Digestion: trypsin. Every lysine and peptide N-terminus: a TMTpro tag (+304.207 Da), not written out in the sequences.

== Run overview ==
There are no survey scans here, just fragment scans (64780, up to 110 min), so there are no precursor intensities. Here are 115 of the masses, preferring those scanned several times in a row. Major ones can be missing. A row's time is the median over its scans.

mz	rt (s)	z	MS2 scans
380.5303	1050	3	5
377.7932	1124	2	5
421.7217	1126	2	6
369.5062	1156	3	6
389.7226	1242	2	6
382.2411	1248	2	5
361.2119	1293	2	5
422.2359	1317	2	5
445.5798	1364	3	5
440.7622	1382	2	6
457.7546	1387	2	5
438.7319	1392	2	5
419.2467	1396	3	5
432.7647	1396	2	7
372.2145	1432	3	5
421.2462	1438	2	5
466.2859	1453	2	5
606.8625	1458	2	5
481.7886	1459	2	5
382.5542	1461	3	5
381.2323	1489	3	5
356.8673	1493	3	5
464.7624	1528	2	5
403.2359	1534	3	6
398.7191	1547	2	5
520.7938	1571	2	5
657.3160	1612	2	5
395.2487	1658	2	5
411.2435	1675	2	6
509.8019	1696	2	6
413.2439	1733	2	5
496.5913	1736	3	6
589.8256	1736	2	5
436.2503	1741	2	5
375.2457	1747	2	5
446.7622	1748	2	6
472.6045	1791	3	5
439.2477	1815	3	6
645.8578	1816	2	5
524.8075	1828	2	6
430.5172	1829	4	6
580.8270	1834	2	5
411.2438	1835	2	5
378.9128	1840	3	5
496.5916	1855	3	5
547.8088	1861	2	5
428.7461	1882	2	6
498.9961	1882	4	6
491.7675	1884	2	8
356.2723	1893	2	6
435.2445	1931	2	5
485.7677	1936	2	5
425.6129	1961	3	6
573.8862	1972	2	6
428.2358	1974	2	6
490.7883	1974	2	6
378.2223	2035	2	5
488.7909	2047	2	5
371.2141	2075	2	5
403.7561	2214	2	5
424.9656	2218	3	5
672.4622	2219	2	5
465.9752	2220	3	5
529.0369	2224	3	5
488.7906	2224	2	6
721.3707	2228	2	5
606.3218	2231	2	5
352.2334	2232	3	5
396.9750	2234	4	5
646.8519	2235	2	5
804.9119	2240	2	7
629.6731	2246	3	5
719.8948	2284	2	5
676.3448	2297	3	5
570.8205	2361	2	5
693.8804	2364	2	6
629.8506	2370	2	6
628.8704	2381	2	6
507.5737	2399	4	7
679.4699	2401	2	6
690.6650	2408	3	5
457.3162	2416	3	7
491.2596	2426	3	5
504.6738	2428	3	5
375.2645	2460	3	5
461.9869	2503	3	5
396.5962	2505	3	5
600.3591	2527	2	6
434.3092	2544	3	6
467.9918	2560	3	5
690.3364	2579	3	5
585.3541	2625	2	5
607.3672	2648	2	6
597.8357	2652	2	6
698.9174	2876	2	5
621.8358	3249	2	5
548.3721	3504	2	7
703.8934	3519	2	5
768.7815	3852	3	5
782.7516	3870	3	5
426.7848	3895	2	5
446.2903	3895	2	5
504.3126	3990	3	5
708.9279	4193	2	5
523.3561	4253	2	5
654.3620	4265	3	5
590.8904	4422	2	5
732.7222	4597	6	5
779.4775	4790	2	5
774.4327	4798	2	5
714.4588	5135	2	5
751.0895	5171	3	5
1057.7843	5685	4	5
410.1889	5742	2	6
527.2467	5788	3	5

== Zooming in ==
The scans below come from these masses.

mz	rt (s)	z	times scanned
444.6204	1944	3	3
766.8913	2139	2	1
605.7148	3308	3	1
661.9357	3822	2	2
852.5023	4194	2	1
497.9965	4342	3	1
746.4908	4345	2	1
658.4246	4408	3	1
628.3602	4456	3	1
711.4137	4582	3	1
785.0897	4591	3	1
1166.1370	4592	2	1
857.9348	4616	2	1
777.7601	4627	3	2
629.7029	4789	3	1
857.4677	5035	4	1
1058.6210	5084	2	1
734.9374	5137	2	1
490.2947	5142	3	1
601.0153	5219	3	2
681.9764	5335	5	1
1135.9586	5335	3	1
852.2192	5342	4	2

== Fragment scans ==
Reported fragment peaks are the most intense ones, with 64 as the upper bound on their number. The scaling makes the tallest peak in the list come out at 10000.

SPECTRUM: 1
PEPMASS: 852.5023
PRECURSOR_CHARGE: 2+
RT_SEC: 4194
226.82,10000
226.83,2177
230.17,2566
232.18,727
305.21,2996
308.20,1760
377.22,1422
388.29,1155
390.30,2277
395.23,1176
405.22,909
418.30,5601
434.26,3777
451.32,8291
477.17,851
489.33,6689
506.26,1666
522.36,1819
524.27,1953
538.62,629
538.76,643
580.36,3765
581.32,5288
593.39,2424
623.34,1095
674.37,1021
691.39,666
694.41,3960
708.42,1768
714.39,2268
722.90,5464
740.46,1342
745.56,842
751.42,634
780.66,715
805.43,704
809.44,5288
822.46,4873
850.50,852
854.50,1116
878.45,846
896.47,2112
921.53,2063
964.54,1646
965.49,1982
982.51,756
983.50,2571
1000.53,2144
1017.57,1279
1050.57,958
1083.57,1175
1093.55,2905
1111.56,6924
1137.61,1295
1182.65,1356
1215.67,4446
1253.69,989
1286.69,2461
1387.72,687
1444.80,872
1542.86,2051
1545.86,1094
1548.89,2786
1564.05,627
Annotated peaks:
305.21  whole tag
390.30  a1
418.30  b1
451.32  y1
489.33  b2
522.36  y2
593.39  y3
740.46  y4
850.50  b5
854.50  y5
964.54  b6
1017.57  y6
1182.65  b8
1215.67  y8
1253.69  b9
1286.69  y9
Leading candidate: LAPTYNFAAK (99%)
Looks chimeric with: EFIDSSQPPLSEVNQEK, 3+, precursor 852.45. Ions: y2 580.36, b2 581.32, b3 694.41, y3 708.42, b4 809.44, y4 822.46, b5 896.47, y5 921.53, b6 983.50, y6 1050.57, b7 1111.56, y7 1137.61, y10 1444.80

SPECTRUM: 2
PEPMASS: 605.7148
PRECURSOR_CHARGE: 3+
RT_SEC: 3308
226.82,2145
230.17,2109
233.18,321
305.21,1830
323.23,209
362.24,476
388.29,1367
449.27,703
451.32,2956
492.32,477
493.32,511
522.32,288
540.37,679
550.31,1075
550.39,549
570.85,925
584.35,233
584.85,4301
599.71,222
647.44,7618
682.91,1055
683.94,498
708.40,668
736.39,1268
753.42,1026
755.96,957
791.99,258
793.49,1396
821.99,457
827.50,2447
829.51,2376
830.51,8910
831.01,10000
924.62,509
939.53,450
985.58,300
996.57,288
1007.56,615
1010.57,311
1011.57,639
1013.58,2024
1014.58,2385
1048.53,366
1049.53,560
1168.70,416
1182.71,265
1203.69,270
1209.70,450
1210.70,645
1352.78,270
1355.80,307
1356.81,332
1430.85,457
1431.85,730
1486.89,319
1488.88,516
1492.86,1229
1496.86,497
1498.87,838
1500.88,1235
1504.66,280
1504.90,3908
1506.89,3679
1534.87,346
Annotated peaks:
305.21  whole tag
362.24  b1
449.27  b2
451.32  y1
522.32  a3
540.37  y4(2+)
550.31  b3
550.39  y2
584.85  b5(2+)
599.71  p-18(3+)
647.44  y3
682.91  b7(2+)
683.94  y6(2+)
708.40  a4
736.39  b4
1168.70  b5
Leading candidate: GSTWKPVK (99%)

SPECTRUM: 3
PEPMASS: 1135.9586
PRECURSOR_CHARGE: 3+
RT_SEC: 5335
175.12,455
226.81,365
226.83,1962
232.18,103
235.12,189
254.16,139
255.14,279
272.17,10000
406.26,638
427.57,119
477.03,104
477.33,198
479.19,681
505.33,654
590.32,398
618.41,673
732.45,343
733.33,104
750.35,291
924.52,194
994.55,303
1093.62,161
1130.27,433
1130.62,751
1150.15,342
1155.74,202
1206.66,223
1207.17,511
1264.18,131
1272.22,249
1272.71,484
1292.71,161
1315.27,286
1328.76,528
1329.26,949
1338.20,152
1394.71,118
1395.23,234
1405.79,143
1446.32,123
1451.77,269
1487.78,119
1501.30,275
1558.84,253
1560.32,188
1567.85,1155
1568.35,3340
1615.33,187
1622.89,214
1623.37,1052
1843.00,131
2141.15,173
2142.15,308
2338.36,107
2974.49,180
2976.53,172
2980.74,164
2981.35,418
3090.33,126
Annotated peaks:
175.12  y1
235.12  internal PH
254.16  y2-18
255.14  y2-17
272.17  y2
406.26  b1
477.33  a2
479.19  internal PHED
505.33  b2
618.41  b3
732.45  b4
733.33  y6-17
750.35  y6
924.52  b15(2+)
994.55  b6
1093.62  b18(2+)
1130.27  p-17(3+)
1150.15  b19(2+)
1206.66  y22(2+)
1207.17  y22(2+) iso1
1264.18  y23(2+)
1272.22  b21(2+)
1272.71  b21(2+) iso1
1292.71  b9
1328.76  b22(2+)
1329.26  b22(2+) iso1
1394.71  y25(2+)
1405.79  b10
1558.84  y13
1567.85  b26(2+)
1568.35  b26(2+) iso1
Leading candidate: TVINFDNAIIAAGSRPIQLPFIPHEDPR (99%)

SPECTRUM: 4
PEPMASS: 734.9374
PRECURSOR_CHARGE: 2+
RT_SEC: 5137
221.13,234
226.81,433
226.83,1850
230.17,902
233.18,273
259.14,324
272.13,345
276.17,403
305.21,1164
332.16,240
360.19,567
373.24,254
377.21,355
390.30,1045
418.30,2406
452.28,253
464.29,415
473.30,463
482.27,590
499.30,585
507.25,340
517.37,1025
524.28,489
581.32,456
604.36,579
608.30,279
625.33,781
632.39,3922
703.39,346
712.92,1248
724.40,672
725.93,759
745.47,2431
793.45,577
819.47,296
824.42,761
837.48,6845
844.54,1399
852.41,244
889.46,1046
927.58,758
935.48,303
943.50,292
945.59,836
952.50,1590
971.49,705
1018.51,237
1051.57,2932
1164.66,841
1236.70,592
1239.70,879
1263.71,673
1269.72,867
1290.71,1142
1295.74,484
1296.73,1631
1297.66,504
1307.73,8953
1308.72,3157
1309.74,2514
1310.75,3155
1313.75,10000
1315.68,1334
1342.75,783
Annotated peaks:
259.14  y2-17
276.17  y2
305.21  whole tag
360.19  y3-17
377.21  y3
390.30  a1
418.30  b1
507.25  y4-17
517.37  b2
524.28  y4
608.30  y5-17
625.33  y5
632.39  b3
724.40  y6
725.93  p-18(2+)
745.47  b4
819.47  y7-18
837.48  y7
844.54  b5
927.58  b6-18
935.48  y8-17
945.59  b6
952.50  y8
1051.57  y9
Leading candidate: LVDIVTFTTR (99%)
Looks chimeric with: FEWGFPLNR, 2+, precursor 735.40. Ions: y4 499.30, b2 581.32, y6 703.39, b4 824.42, y7 889.46, b5 971.49, y8 1018.51

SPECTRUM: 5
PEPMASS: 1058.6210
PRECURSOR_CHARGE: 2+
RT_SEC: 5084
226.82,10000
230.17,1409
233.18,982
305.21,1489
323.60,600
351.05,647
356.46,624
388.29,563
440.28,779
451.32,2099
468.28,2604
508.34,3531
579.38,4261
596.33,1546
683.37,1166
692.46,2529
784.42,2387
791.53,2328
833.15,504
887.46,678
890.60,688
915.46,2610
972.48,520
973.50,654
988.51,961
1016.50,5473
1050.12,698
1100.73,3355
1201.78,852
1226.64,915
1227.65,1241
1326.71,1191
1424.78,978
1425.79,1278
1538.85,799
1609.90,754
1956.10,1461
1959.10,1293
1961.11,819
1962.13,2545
Annotated peaks:
305.21  whole tag
440.28  a1
451.32  y1
468.28  b1
508.34  y2
579.38  y3
596.33  b2
683.37  b3
692.46  y4
784.42  b4
791.53  y5
887.46  a5
890.60  y6
915.46  b5
988.51  a6
1016.50  b6
1100.73  y8
1201.78  y9
1226.64  b8
1227.65  b8 iso1
1424.78  b10
1425.79  b10 iso1
Leading candidate: YQSTMTPLVVIAGK (99%)

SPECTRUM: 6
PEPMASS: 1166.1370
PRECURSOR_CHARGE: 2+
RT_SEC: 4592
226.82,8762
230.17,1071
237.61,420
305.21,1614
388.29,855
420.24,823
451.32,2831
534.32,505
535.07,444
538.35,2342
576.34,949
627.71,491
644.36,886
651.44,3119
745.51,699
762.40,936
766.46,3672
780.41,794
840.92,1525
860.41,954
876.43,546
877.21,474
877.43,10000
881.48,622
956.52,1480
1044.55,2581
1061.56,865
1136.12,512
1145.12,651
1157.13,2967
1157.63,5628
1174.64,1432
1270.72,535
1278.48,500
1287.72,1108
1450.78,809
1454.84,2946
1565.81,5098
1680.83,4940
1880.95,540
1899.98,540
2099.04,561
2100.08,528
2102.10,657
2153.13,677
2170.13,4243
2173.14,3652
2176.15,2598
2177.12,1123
Annotated peaks:
305.21  whole tag
420.24  b1
451.32  y1
538.35  y2
576.34  b2
644.36  b9(2+)
651.44  y3
762.40  b4
766.46  y4
840.92  b12(2+)
860.41  b5-17
877.43  b5
881.48  y5
956.52  y14(2+)
1044.55  y6
1061.56  b7
1157.13  p-18(2+)
1157.63  y7
1174.64  b8
1270.72  y8
1287.72  b9
1450.78  b10
1454.84  y10
1565.81  b11
1680.83  b12
1880.95  b14
Leading candidate: DRGEDALIIYDDLSK (99%)

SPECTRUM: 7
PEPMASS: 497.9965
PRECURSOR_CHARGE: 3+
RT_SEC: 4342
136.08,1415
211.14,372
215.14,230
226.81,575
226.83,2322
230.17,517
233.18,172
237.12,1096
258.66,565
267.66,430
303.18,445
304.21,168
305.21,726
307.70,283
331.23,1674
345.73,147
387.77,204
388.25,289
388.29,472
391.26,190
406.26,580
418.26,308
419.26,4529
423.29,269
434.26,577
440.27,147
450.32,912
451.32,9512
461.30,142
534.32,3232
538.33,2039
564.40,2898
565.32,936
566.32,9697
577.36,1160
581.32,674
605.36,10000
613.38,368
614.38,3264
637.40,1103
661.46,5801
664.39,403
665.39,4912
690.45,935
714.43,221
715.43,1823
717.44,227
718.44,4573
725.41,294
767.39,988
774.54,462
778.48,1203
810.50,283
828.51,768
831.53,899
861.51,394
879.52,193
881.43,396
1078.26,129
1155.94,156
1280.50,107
Annotated peaks:
211.14  internal LP
305.21  whole tag
331.23  y3(2+)
387.77  y4(2+)
406.26  b1
451.32  y1
534.32  b2
564.40  y2
577.36  a3
605.36  b3
661.46  y3
690.45  a4
718.44  b4
774.54  y4
831.53  b5
Leading candidate: TQAILPLK (99%)
Looks chimeric with: NFVLTYK, 3+, precursor 498.31. Ions: b2 566.32, y2 614.38, b3 665.39, y3 715.43, b4 778.48, y4 828.51, b5 879.52

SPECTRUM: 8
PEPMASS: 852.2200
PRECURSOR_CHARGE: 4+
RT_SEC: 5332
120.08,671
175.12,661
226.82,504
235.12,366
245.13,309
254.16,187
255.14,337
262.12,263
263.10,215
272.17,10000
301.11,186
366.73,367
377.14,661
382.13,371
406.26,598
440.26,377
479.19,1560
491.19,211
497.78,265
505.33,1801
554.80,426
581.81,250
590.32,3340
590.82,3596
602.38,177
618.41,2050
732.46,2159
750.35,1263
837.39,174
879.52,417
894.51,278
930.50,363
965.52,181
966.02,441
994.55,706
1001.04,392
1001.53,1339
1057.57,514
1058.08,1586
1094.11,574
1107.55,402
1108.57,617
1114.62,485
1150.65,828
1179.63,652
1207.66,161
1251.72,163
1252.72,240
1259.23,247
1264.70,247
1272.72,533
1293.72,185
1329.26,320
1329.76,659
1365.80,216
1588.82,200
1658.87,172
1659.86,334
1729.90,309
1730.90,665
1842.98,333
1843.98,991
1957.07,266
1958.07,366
Same neutral mass as scan 3, in a different charge state and at about the same time. Recurring here: that scan's b1, b2, b3, b4, b6, y1, y2 and y6.
Annotated peaks:
120.08  immonium F
175.12  y1
235.12  internal PH
245.13  internal PF
254.16  y2-18
255.14  y2-17
262.12  internal NF
263.10  internal FD
272.17  y2
301.11  internal DNA
377.14  internal NFD
382.13  internal HED
406.26  b1
479.19  internal PHED
491.19  internal NFDN
505.33  b2
618.41  b3
732.46  b4
750.35  y6
879.52  b5
965.52  y17(2+)
994.55  b6
1001.04  y18(2+)
1057.57  y19(2+)
1107.55  y9
1179.63  b8
Leading candidate: TVINFDNAIIAAGSRPIQLPFIPHEDPR (99%)

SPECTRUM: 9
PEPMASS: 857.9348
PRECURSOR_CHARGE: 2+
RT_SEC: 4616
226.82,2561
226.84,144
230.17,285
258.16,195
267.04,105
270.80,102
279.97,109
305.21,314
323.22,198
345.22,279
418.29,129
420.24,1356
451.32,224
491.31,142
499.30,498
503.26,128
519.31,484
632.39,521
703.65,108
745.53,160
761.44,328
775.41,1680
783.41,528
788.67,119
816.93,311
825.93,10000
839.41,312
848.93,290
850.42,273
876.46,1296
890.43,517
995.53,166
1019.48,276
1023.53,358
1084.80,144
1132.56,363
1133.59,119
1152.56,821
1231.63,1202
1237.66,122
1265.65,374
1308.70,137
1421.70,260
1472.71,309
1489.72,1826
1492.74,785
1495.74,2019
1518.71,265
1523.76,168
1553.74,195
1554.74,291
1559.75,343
Annotated peaks:
258.16  y2-64
305.21  whole tag
420.24  b1
491.31  a2
499.30  y4-64
519.31  b2
632.39  b3
761.44  b4
775.41  y6-64
825.93  p-64(2+)
839.41  y6
848.93  p-18(2+)
876.46  b5
890.43  y7-64
995.53  a6
1019.48  y8-64
1023.53  b6
1132.56  y9-64
1152.56  b7
1231.63  y10-64
1237.66  a8
1265.65  b8
Leading candidate: DVLEDFEIQM[+15.9949]R (99%)

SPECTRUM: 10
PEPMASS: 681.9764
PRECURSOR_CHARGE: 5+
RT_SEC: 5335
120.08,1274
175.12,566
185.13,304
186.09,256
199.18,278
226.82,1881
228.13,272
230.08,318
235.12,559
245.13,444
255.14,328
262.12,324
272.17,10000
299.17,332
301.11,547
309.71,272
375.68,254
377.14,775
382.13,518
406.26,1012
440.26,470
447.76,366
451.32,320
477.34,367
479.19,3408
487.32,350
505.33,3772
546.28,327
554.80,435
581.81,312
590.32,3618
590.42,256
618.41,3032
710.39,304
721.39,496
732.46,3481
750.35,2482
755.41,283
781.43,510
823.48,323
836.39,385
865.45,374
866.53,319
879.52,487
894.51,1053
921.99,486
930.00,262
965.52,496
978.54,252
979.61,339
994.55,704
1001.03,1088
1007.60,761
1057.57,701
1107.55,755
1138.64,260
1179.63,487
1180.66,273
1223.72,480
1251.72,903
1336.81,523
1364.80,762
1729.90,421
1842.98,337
The same neutral mass as scan 8, in a different charge state and at about the same time. Recurring here: that scan's b8, y1, y2, y6, y9, y17(2+), y18(2+) and y19(2+).
Annotated peaks:
120.08  immonium F
175.12  y1
185.13  internal AI
186.09  internal NA
228.13  internal IN
230.08  internal DN
235.12  internal PH
245.13  internal PF
255.14  y2-17
262.12  internal NF
272.17  y2
299.17  internal NAI
301.11  internal DNA
375.68  y6(2+)
377.14  internal NFD
382.13  internal HED
406.26  b1
477.34  a2
479.19  internal PHED
487.32  b2-18
505.33  b2
590.42  a3
618.41  b3
732.46  b4
750.35  y6
879.52  b5
930.00  y16(2+)
965.52  y17(2+)
994.55  b6
1001.03  y18(2+)
1057.57  y19(2+)
1107.55  y9
1179.63  b8
Leading candidate: TVINFDNAIIAAGSRPIQLPFIPHEDPR (99%)

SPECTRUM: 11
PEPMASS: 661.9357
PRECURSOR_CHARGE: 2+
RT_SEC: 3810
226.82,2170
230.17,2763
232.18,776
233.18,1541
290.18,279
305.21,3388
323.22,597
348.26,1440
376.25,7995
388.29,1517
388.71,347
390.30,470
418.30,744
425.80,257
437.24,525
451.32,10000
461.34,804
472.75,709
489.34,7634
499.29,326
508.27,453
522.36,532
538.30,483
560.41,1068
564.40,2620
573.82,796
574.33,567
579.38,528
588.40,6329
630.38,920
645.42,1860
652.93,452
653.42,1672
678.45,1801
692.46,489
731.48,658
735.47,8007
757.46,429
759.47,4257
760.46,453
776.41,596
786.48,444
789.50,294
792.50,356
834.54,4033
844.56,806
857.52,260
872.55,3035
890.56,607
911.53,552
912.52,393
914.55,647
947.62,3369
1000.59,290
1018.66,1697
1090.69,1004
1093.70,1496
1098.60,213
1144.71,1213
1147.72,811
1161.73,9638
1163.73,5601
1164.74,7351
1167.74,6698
Annotated peaks:
305.21  whole tag
348.26  a1
376.25  b1
451.32  y1
461.34  a2
489.34  b2
560.41  a3
564.40  y2
588.40  b3
645.42  b4
652.93  p-18(2+)
653.42  p-17(2+)
678.45  y3
735.47  y4
759.47  b5
834.54  y5
844.56  a6
872.55  b6
947.62  y6
Leading candidate: ALVGNLK (85%)

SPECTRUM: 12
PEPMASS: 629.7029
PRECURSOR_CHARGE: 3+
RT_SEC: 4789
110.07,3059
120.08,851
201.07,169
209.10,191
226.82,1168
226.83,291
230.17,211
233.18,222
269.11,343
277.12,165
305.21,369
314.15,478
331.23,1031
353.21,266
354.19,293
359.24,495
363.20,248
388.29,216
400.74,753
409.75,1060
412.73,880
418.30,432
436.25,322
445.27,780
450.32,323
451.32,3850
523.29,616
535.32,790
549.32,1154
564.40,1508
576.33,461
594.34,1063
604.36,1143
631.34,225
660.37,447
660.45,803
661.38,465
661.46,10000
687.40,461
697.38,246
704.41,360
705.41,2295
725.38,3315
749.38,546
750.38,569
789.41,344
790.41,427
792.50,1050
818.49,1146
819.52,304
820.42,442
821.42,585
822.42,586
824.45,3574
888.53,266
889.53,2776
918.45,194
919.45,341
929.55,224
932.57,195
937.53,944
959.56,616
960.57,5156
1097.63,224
Annotated peaks:
305.21  whole tag
331.23  y3(2+)
451.32  y1
564.40  y2
576.33  b3-18
594.34  b3
661.46  y3
697.38  a4
725.38  b4
819.52  y5
824.45  b5
937.53  b6
Leading candidate: STTMVLMSAPLK (99%)
Looks chimeric with: LADTIAAHMPLK, 3+, precursor 630.38. Ions: b3 604.36, b4 705.41, y4 792.50, b5 818.49, b6 889.53, y5 929.55, b7 960.57, b8 1097.63

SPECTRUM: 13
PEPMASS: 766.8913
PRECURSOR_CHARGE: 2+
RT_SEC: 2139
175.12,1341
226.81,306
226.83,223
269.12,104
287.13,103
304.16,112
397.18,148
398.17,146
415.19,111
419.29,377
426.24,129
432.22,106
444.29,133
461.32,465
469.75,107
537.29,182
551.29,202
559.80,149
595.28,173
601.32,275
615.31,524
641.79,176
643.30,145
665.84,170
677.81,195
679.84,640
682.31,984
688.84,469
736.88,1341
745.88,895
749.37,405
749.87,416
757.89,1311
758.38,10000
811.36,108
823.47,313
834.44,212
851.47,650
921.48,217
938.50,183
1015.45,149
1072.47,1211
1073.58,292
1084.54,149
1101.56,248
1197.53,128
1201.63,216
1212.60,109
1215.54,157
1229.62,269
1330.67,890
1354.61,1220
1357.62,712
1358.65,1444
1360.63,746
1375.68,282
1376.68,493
Annotated peaks:
175.12  y1
287.13  y2-17
304.16  y2
397.18  y6-18(2+)
415.19  y3-17
426.24  b5(2+)
432.22  y3
461.32  b1
469.75  b6(2+)
551.29  b7(2+)
595.28  y4
615.31  b8(2+)
679.84  b9(2+)
682.31  y5
757.89  p-18(2+)
758.38  p-17(2+)
811.36  y6
823.47  a5
834.44  b5-17
851.47  b5
921.48  b6-17
938.50  b6
1015.45  y8
1072.47  y9
1084.54  b7-17
1101.56  b7
1201.63  a8
1212.60  b8-17
1229.62  b8
1330.67  a9
1358.65  b9
Leading candidate: RGGFESYQER (99%)

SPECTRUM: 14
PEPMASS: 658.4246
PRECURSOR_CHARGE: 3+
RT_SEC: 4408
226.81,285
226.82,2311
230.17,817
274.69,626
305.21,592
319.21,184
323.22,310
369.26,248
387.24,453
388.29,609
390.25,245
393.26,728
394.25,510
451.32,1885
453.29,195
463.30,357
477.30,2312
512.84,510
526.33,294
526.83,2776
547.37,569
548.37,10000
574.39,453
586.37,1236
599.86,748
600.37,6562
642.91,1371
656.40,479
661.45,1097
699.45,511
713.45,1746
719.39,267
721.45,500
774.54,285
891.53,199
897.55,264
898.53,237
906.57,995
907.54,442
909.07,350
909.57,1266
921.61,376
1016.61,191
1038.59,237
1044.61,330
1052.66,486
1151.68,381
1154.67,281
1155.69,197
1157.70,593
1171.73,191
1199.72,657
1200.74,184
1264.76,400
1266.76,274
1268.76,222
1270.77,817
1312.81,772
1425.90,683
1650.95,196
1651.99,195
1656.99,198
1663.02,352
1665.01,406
Annotated peaks:
274.69  y2(2+)
305.21  whole tag
369.26  b1(2+)
451.32  y1
477.30  b3(2+)
526.83  b4(2+)
548.37  y2
600.37  b5(2+)
661.45  y3
713.45  b7(2+)
774.54  y4
921.61  y5
1052.66  b4
1171.73  a5
1199.72  b5
1312.81  b6
1425.90  b7
Leading candidate: KSEVFLIPK (99%)

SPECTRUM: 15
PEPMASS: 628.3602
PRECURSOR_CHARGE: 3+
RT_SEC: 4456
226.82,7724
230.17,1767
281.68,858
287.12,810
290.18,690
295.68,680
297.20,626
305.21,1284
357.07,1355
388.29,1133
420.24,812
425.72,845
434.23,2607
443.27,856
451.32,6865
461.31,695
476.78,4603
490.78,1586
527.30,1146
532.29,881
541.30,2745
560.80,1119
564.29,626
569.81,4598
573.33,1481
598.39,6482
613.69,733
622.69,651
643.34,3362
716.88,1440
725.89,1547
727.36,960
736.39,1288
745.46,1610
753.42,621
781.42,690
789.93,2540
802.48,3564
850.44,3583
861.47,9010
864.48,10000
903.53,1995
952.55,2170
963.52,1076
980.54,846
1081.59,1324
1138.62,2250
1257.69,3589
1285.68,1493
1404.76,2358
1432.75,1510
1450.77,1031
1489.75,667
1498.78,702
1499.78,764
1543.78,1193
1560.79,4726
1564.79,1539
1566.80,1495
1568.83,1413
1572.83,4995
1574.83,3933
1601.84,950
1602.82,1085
Annotated peaks:
295.68  b2(2+)
305.21  whole tag
425.72  b4-17(2+)
434.23  b4(2+)
451.32  y1
461.31  b1
490.78  b5(2+)
532.29  b6-18(2+)
541.30  b6(2+)
560.80  b7-18(2+)
569.81  b7(2+)
573.33  b2-17
598.39  y2
622.69  p-17(3+)
643.34  b8(2+)
716.88  b9(2+)
736.39  b3-17
745.46  y3
753.42  b3
802.48  y4
850.44  b4-17
903.53  y5
952.55  a5
963.52  b5-17
980.54  b5
1081.59  b6
1138.62  b7
1257.69  a8
1285.68  b8
1404.76  y9-18
1432.75  b9
Leading candidate: REYNLTGFFK (99%)

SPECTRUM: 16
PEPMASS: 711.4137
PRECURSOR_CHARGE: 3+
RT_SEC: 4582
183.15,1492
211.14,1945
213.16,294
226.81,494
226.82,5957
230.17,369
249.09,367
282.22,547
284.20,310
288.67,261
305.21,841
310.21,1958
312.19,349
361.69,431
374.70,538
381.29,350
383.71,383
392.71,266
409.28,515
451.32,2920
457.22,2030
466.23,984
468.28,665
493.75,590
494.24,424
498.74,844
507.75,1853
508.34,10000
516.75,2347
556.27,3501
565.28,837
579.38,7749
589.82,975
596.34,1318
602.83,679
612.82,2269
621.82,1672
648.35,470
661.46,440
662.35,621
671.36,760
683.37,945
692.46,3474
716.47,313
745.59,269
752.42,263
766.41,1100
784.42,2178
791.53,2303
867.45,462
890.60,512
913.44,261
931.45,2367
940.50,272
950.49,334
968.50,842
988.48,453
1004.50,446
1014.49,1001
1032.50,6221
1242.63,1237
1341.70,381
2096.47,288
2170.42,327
Relative to scan 5, this peptide measures about 15.99 Da heavier. Recurring here: scan 5's b3, b4, y1, y2, y3, y4, y5 and y6. Moved by the same mass: scan 5's b5 to 931.45, b6 to 1032.50, b8 to 1242.63.
Annotated peaks:
183.15  internal PL-28
211.14  internal PL
213.16  internal LV
249.09  internal TM[+15.9949]
284.20  internal VIA
305.21  whole tag
310.21  internal PLV
312.19  internal TPL
409.28  internal PLVV
451.32  y1
468.28  b1
508.34  y2
579.38  y3
596.34  b2
683.37  b3
692.46  y4
766.41  b4-18
784.42  b4
791.53  y5
867.45  b5-64
890.60  y6
913.44  b5-18
931.45  b5
968.50  b6-64
1004.50  a6
1014.49  b6-18
1032.50  b6
1242.63  b8
1341.70  b9
Leading candidate: YQSTM[+15.9949]TPLVVIAGK (99%)

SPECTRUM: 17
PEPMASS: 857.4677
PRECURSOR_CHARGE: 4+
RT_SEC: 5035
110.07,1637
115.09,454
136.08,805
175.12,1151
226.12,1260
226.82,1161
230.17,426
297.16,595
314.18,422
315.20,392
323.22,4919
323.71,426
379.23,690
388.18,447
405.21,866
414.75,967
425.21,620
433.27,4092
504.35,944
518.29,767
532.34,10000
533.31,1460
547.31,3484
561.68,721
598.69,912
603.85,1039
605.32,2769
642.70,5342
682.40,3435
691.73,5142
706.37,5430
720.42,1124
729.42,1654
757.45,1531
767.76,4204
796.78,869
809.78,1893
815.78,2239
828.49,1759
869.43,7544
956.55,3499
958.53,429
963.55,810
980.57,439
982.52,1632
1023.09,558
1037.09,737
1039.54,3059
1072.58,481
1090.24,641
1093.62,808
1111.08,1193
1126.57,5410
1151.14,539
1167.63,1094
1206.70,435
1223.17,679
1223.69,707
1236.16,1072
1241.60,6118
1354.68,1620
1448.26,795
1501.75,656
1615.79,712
Annotated peaks: none made
Leading candidate: no confident match

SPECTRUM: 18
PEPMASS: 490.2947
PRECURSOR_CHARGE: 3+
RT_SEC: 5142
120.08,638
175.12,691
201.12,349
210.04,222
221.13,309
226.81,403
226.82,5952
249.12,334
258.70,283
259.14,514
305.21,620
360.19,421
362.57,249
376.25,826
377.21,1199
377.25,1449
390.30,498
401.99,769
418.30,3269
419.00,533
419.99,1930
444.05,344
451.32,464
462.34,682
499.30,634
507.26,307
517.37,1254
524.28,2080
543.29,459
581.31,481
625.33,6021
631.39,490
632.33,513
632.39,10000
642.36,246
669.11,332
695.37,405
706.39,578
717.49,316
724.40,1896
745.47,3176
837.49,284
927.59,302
The same neutral mass as scan 4, at another charge and at about the same time. The peaks in common include that scan's b2, b3, b4, y3, y4, y5, y6 and y7.
Annotated peaks:
120.08  immonium F
175.12  y1
201.12  internal VT
221.13  internal TF-28
249.12  internal TF
259.14  y2-17
305.21  whole tag
360.19  y3-17
377.21  y3
390.30  a1
418.30  b1
507.26  y4-17
517.37  b2
524.28  y4
625.33  y5
632.39  b3
706.39  y6-18
717.49  a4
724.40  y6
745.47  b4
837.49  y7
927.59  b6-18
Leading candidate: LVDIVTFTTR (99%)

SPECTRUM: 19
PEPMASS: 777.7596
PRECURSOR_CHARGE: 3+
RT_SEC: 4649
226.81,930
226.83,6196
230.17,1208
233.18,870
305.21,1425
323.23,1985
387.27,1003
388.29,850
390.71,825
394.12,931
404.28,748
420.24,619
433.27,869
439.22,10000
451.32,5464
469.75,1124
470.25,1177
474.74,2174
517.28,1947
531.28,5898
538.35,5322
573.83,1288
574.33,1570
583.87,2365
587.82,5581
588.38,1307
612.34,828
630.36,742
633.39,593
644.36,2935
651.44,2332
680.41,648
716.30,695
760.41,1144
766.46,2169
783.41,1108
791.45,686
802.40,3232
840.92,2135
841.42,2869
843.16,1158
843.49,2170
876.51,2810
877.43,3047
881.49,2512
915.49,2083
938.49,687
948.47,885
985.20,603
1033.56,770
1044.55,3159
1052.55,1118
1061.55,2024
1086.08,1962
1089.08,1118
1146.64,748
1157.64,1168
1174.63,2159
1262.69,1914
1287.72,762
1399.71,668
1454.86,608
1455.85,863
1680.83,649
Same neutral mass as scan 6, in a different charge state. Shared peaks include that scan's b12(2+), y1, y2, y3, y4, y5, y6 and y7.
Annotated peaks:
305.21  whole tag
394.12  internal YDD
420.24  b1
439.22  b5(2+)
451.32  y1
474.74  b6(2+)
531.28  b7(2+)
538.35  y2
587.82  b8(2+)
644.36  b9(2+)
651.44  y3
766.46  y4
783.41  b11(2+)
840.92  b12(2+)
841.42  b12(2+) iso1
877.43  b5
881.49  y5
948.47  b6
1033.56  a7
1044.55  y6
1061.55  b7
1146.64  a8
1157.64  y7
1174.63  b8
1287.72  b9
1680.83  b12
Leading candidate: DRGEDALIIYDDLSK (99%)

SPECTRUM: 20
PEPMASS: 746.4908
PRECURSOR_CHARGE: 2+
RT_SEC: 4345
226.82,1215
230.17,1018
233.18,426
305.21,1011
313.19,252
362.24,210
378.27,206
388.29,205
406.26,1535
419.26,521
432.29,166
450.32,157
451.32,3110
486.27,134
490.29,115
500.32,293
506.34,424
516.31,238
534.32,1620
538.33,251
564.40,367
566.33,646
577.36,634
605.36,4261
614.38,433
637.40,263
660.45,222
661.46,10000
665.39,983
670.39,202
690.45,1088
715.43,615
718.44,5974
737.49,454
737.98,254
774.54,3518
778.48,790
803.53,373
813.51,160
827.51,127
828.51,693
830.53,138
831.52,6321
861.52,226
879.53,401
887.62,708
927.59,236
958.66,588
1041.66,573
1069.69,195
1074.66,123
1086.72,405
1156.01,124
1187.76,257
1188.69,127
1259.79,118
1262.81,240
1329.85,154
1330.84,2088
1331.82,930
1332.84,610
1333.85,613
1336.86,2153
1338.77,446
The same neutral mass as scan 7, at another charge and at about the same time. Shared peaks include that scan's b2, b3, b4, b5, y1, y2, y3 and y4.
Annotated peaks:
305.21  whole tag
313.19  internal QAI
378.27  a1
406.26  b1
451.32  y1
516.31  b2-18
534.32  b2
564.40  y2
577.36  a3
605.36  b3
661.46  y3
690.45  a4
718.44  b4
737.49  p-18(2+)
737.98  p-17(2+)
774.54  y4
803.53  a5
813.51  b5-18
831.52  b5
887.62  y5
958.66  y6
1041.66  b7
1069.69  y7-17
1086.72  y7
Leading candidate: TQAILPLK (99%)
Looks chimeric with: NFVLTYK, 2+, precursor 746.95. Ions: b2 566.33, y2 614.38, b3 665.39, y3 715.43, b4 778.48, y4 828.51, b5 879.53, y5 927.59, y6 1074.66

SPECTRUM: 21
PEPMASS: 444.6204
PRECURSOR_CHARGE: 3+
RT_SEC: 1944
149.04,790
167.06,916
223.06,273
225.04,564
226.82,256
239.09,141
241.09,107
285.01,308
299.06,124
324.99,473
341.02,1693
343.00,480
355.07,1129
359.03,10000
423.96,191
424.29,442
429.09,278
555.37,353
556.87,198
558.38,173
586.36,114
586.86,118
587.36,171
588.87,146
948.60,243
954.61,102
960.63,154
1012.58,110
Annotated peaks: none made
Leading candidate: unassigned

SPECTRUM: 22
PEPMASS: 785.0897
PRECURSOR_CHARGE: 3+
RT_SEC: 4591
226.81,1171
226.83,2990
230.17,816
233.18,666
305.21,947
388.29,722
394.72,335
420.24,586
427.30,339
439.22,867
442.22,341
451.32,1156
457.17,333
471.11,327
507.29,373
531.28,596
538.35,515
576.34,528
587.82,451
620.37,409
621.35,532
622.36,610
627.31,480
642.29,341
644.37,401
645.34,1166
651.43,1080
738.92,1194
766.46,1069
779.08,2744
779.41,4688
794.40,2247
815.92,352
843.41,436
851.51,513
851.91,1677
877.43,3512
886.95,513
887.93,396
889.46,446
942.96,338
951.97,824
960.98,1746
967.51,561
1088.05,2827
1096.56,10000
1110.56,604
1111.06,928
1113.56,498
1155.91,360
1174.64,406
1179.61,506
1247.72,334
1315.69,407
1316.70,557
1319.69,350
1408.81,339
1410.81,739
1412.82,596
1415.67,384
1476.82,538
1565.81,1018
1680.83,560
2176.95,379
Against scan 6, the neutral mass is about 21.99 Da heavier. The peaks in common include that scan's b2, b5, b8, b9(2+), y1, y2, y3 and y4. Shifted by that mass, divided by the ion's charge: scan 6's b12(2+) to 851.91, y7 to 1179.61, y10 to 1476.82, y14(2+) to 967.51.
Annotated peaks:
305.21  whole tag
420.24  b1
439.22  b5(2+)
451.32  y1
531.28  b7(2+)
538.35  y2
576.34  b2
587.82  b8(2+)
644.37  b9(2+)
645.34  y14(3+)
651.43  y3
738.92  y10(2+)
766.46  y4
779.08  p-18(3+)
779.41  p-17(3+)
794.40  b11(2+)
851.91  b12(2+)
877.43  b5
889.46  y13(2+)
942.96  b14-18(2+)
951.97  b14(2+)
967.51  y14(2+)
1174.64  b8
1179.61  y7
1476.82  y10
Leading candidate: DRGEDALIIYDDLSK with a sodium ion in place of a proton (+21.982 Da) (unlocalised) (90%)

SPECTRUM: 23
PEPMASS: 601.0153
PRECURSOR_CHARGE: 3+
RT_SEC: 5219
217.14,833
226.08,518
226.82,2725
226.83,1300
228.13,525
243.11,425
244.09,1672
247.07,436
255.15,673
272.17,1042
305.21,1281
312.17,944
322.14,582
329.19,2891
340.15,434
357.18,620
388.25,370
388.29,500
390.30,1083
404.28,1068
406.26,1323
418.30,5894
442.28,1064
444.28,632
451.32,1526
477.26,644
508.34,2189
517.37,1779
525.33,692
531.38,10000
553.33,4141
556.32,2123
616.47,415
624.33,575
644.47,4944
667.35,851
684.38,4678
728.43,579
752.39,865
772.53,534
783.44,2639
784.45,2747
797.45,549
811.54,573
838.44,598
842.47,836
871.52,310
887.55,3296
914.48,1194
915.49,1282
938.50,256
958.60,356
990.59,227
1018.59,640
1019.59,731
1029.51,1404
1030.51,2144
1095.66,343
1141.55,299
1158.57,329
Annotated peaks:
228.13  internal VQ
243.11  internal QN
244.09  internal QD
247.07  internal DM
255.15  y2-17
272.17  y2
305.21  whole tag
312.17  y3-17
329.19  y3
357.18  internal LQD
390.30  a1
418.30  b1
442.28  y4
531.38  b2
556.32  y5
616.47  a3
644.47  b3
667.35  y6-17
684.38  y6
772.53  b4
783.44  y7
887.55  b5
914.48  y8
915.49  y8 iso1
990.59  a6
1018.59  b6
1019.59  b6 iso1
1029.51  y9
Leading candidate: ILLQDMVQNIGPR (99%)

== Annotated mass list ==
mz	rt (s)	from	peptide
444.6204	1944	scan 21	not assigned
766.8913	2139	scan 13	RGGFESYQER
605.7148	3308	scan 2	GSTWKPVK
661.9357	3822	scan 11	ALVGNLK
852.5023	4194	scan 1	LAPTYNFAAK
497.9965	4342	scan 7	TQAILPLK
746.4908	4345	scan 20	TQAILPLK
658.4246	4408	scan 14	KSEVFLIPK
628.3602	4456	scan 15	REYNLTGFFK
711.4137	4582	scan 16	YQSTM[+15.9949]TPLVVIAGK
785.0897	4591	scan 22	DRGEDALIIYDDLSK plus a sodium ion in place of a proton (+21.982 Da), site not determined
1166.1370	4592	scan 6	DRGEDALIIYDDLSK
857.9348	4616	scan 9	DVLEDFEIQM[+15.9949]R
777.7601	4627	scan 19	DRGEDALIIYDDLSK
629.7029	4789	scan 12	STTMVLMSAPLK
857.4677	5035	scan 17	not assigned
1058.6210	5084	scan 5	YQSTMTPLVVIAGK
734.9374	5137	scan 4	LVDIVTFTTR
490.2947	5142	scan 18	LVDIVTFTTR
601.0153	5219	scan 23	ILLQDMVQNIGPR
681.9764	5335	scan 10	TVINFDNAIIAAGSRPIQLPFIPHEDPR
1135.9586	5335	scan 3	TVINFDNAIIAAGSRPIQLPFIPHEDPR
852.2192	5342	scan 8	TVINFDNAIIAAGSRPIQLPFIPHEDPR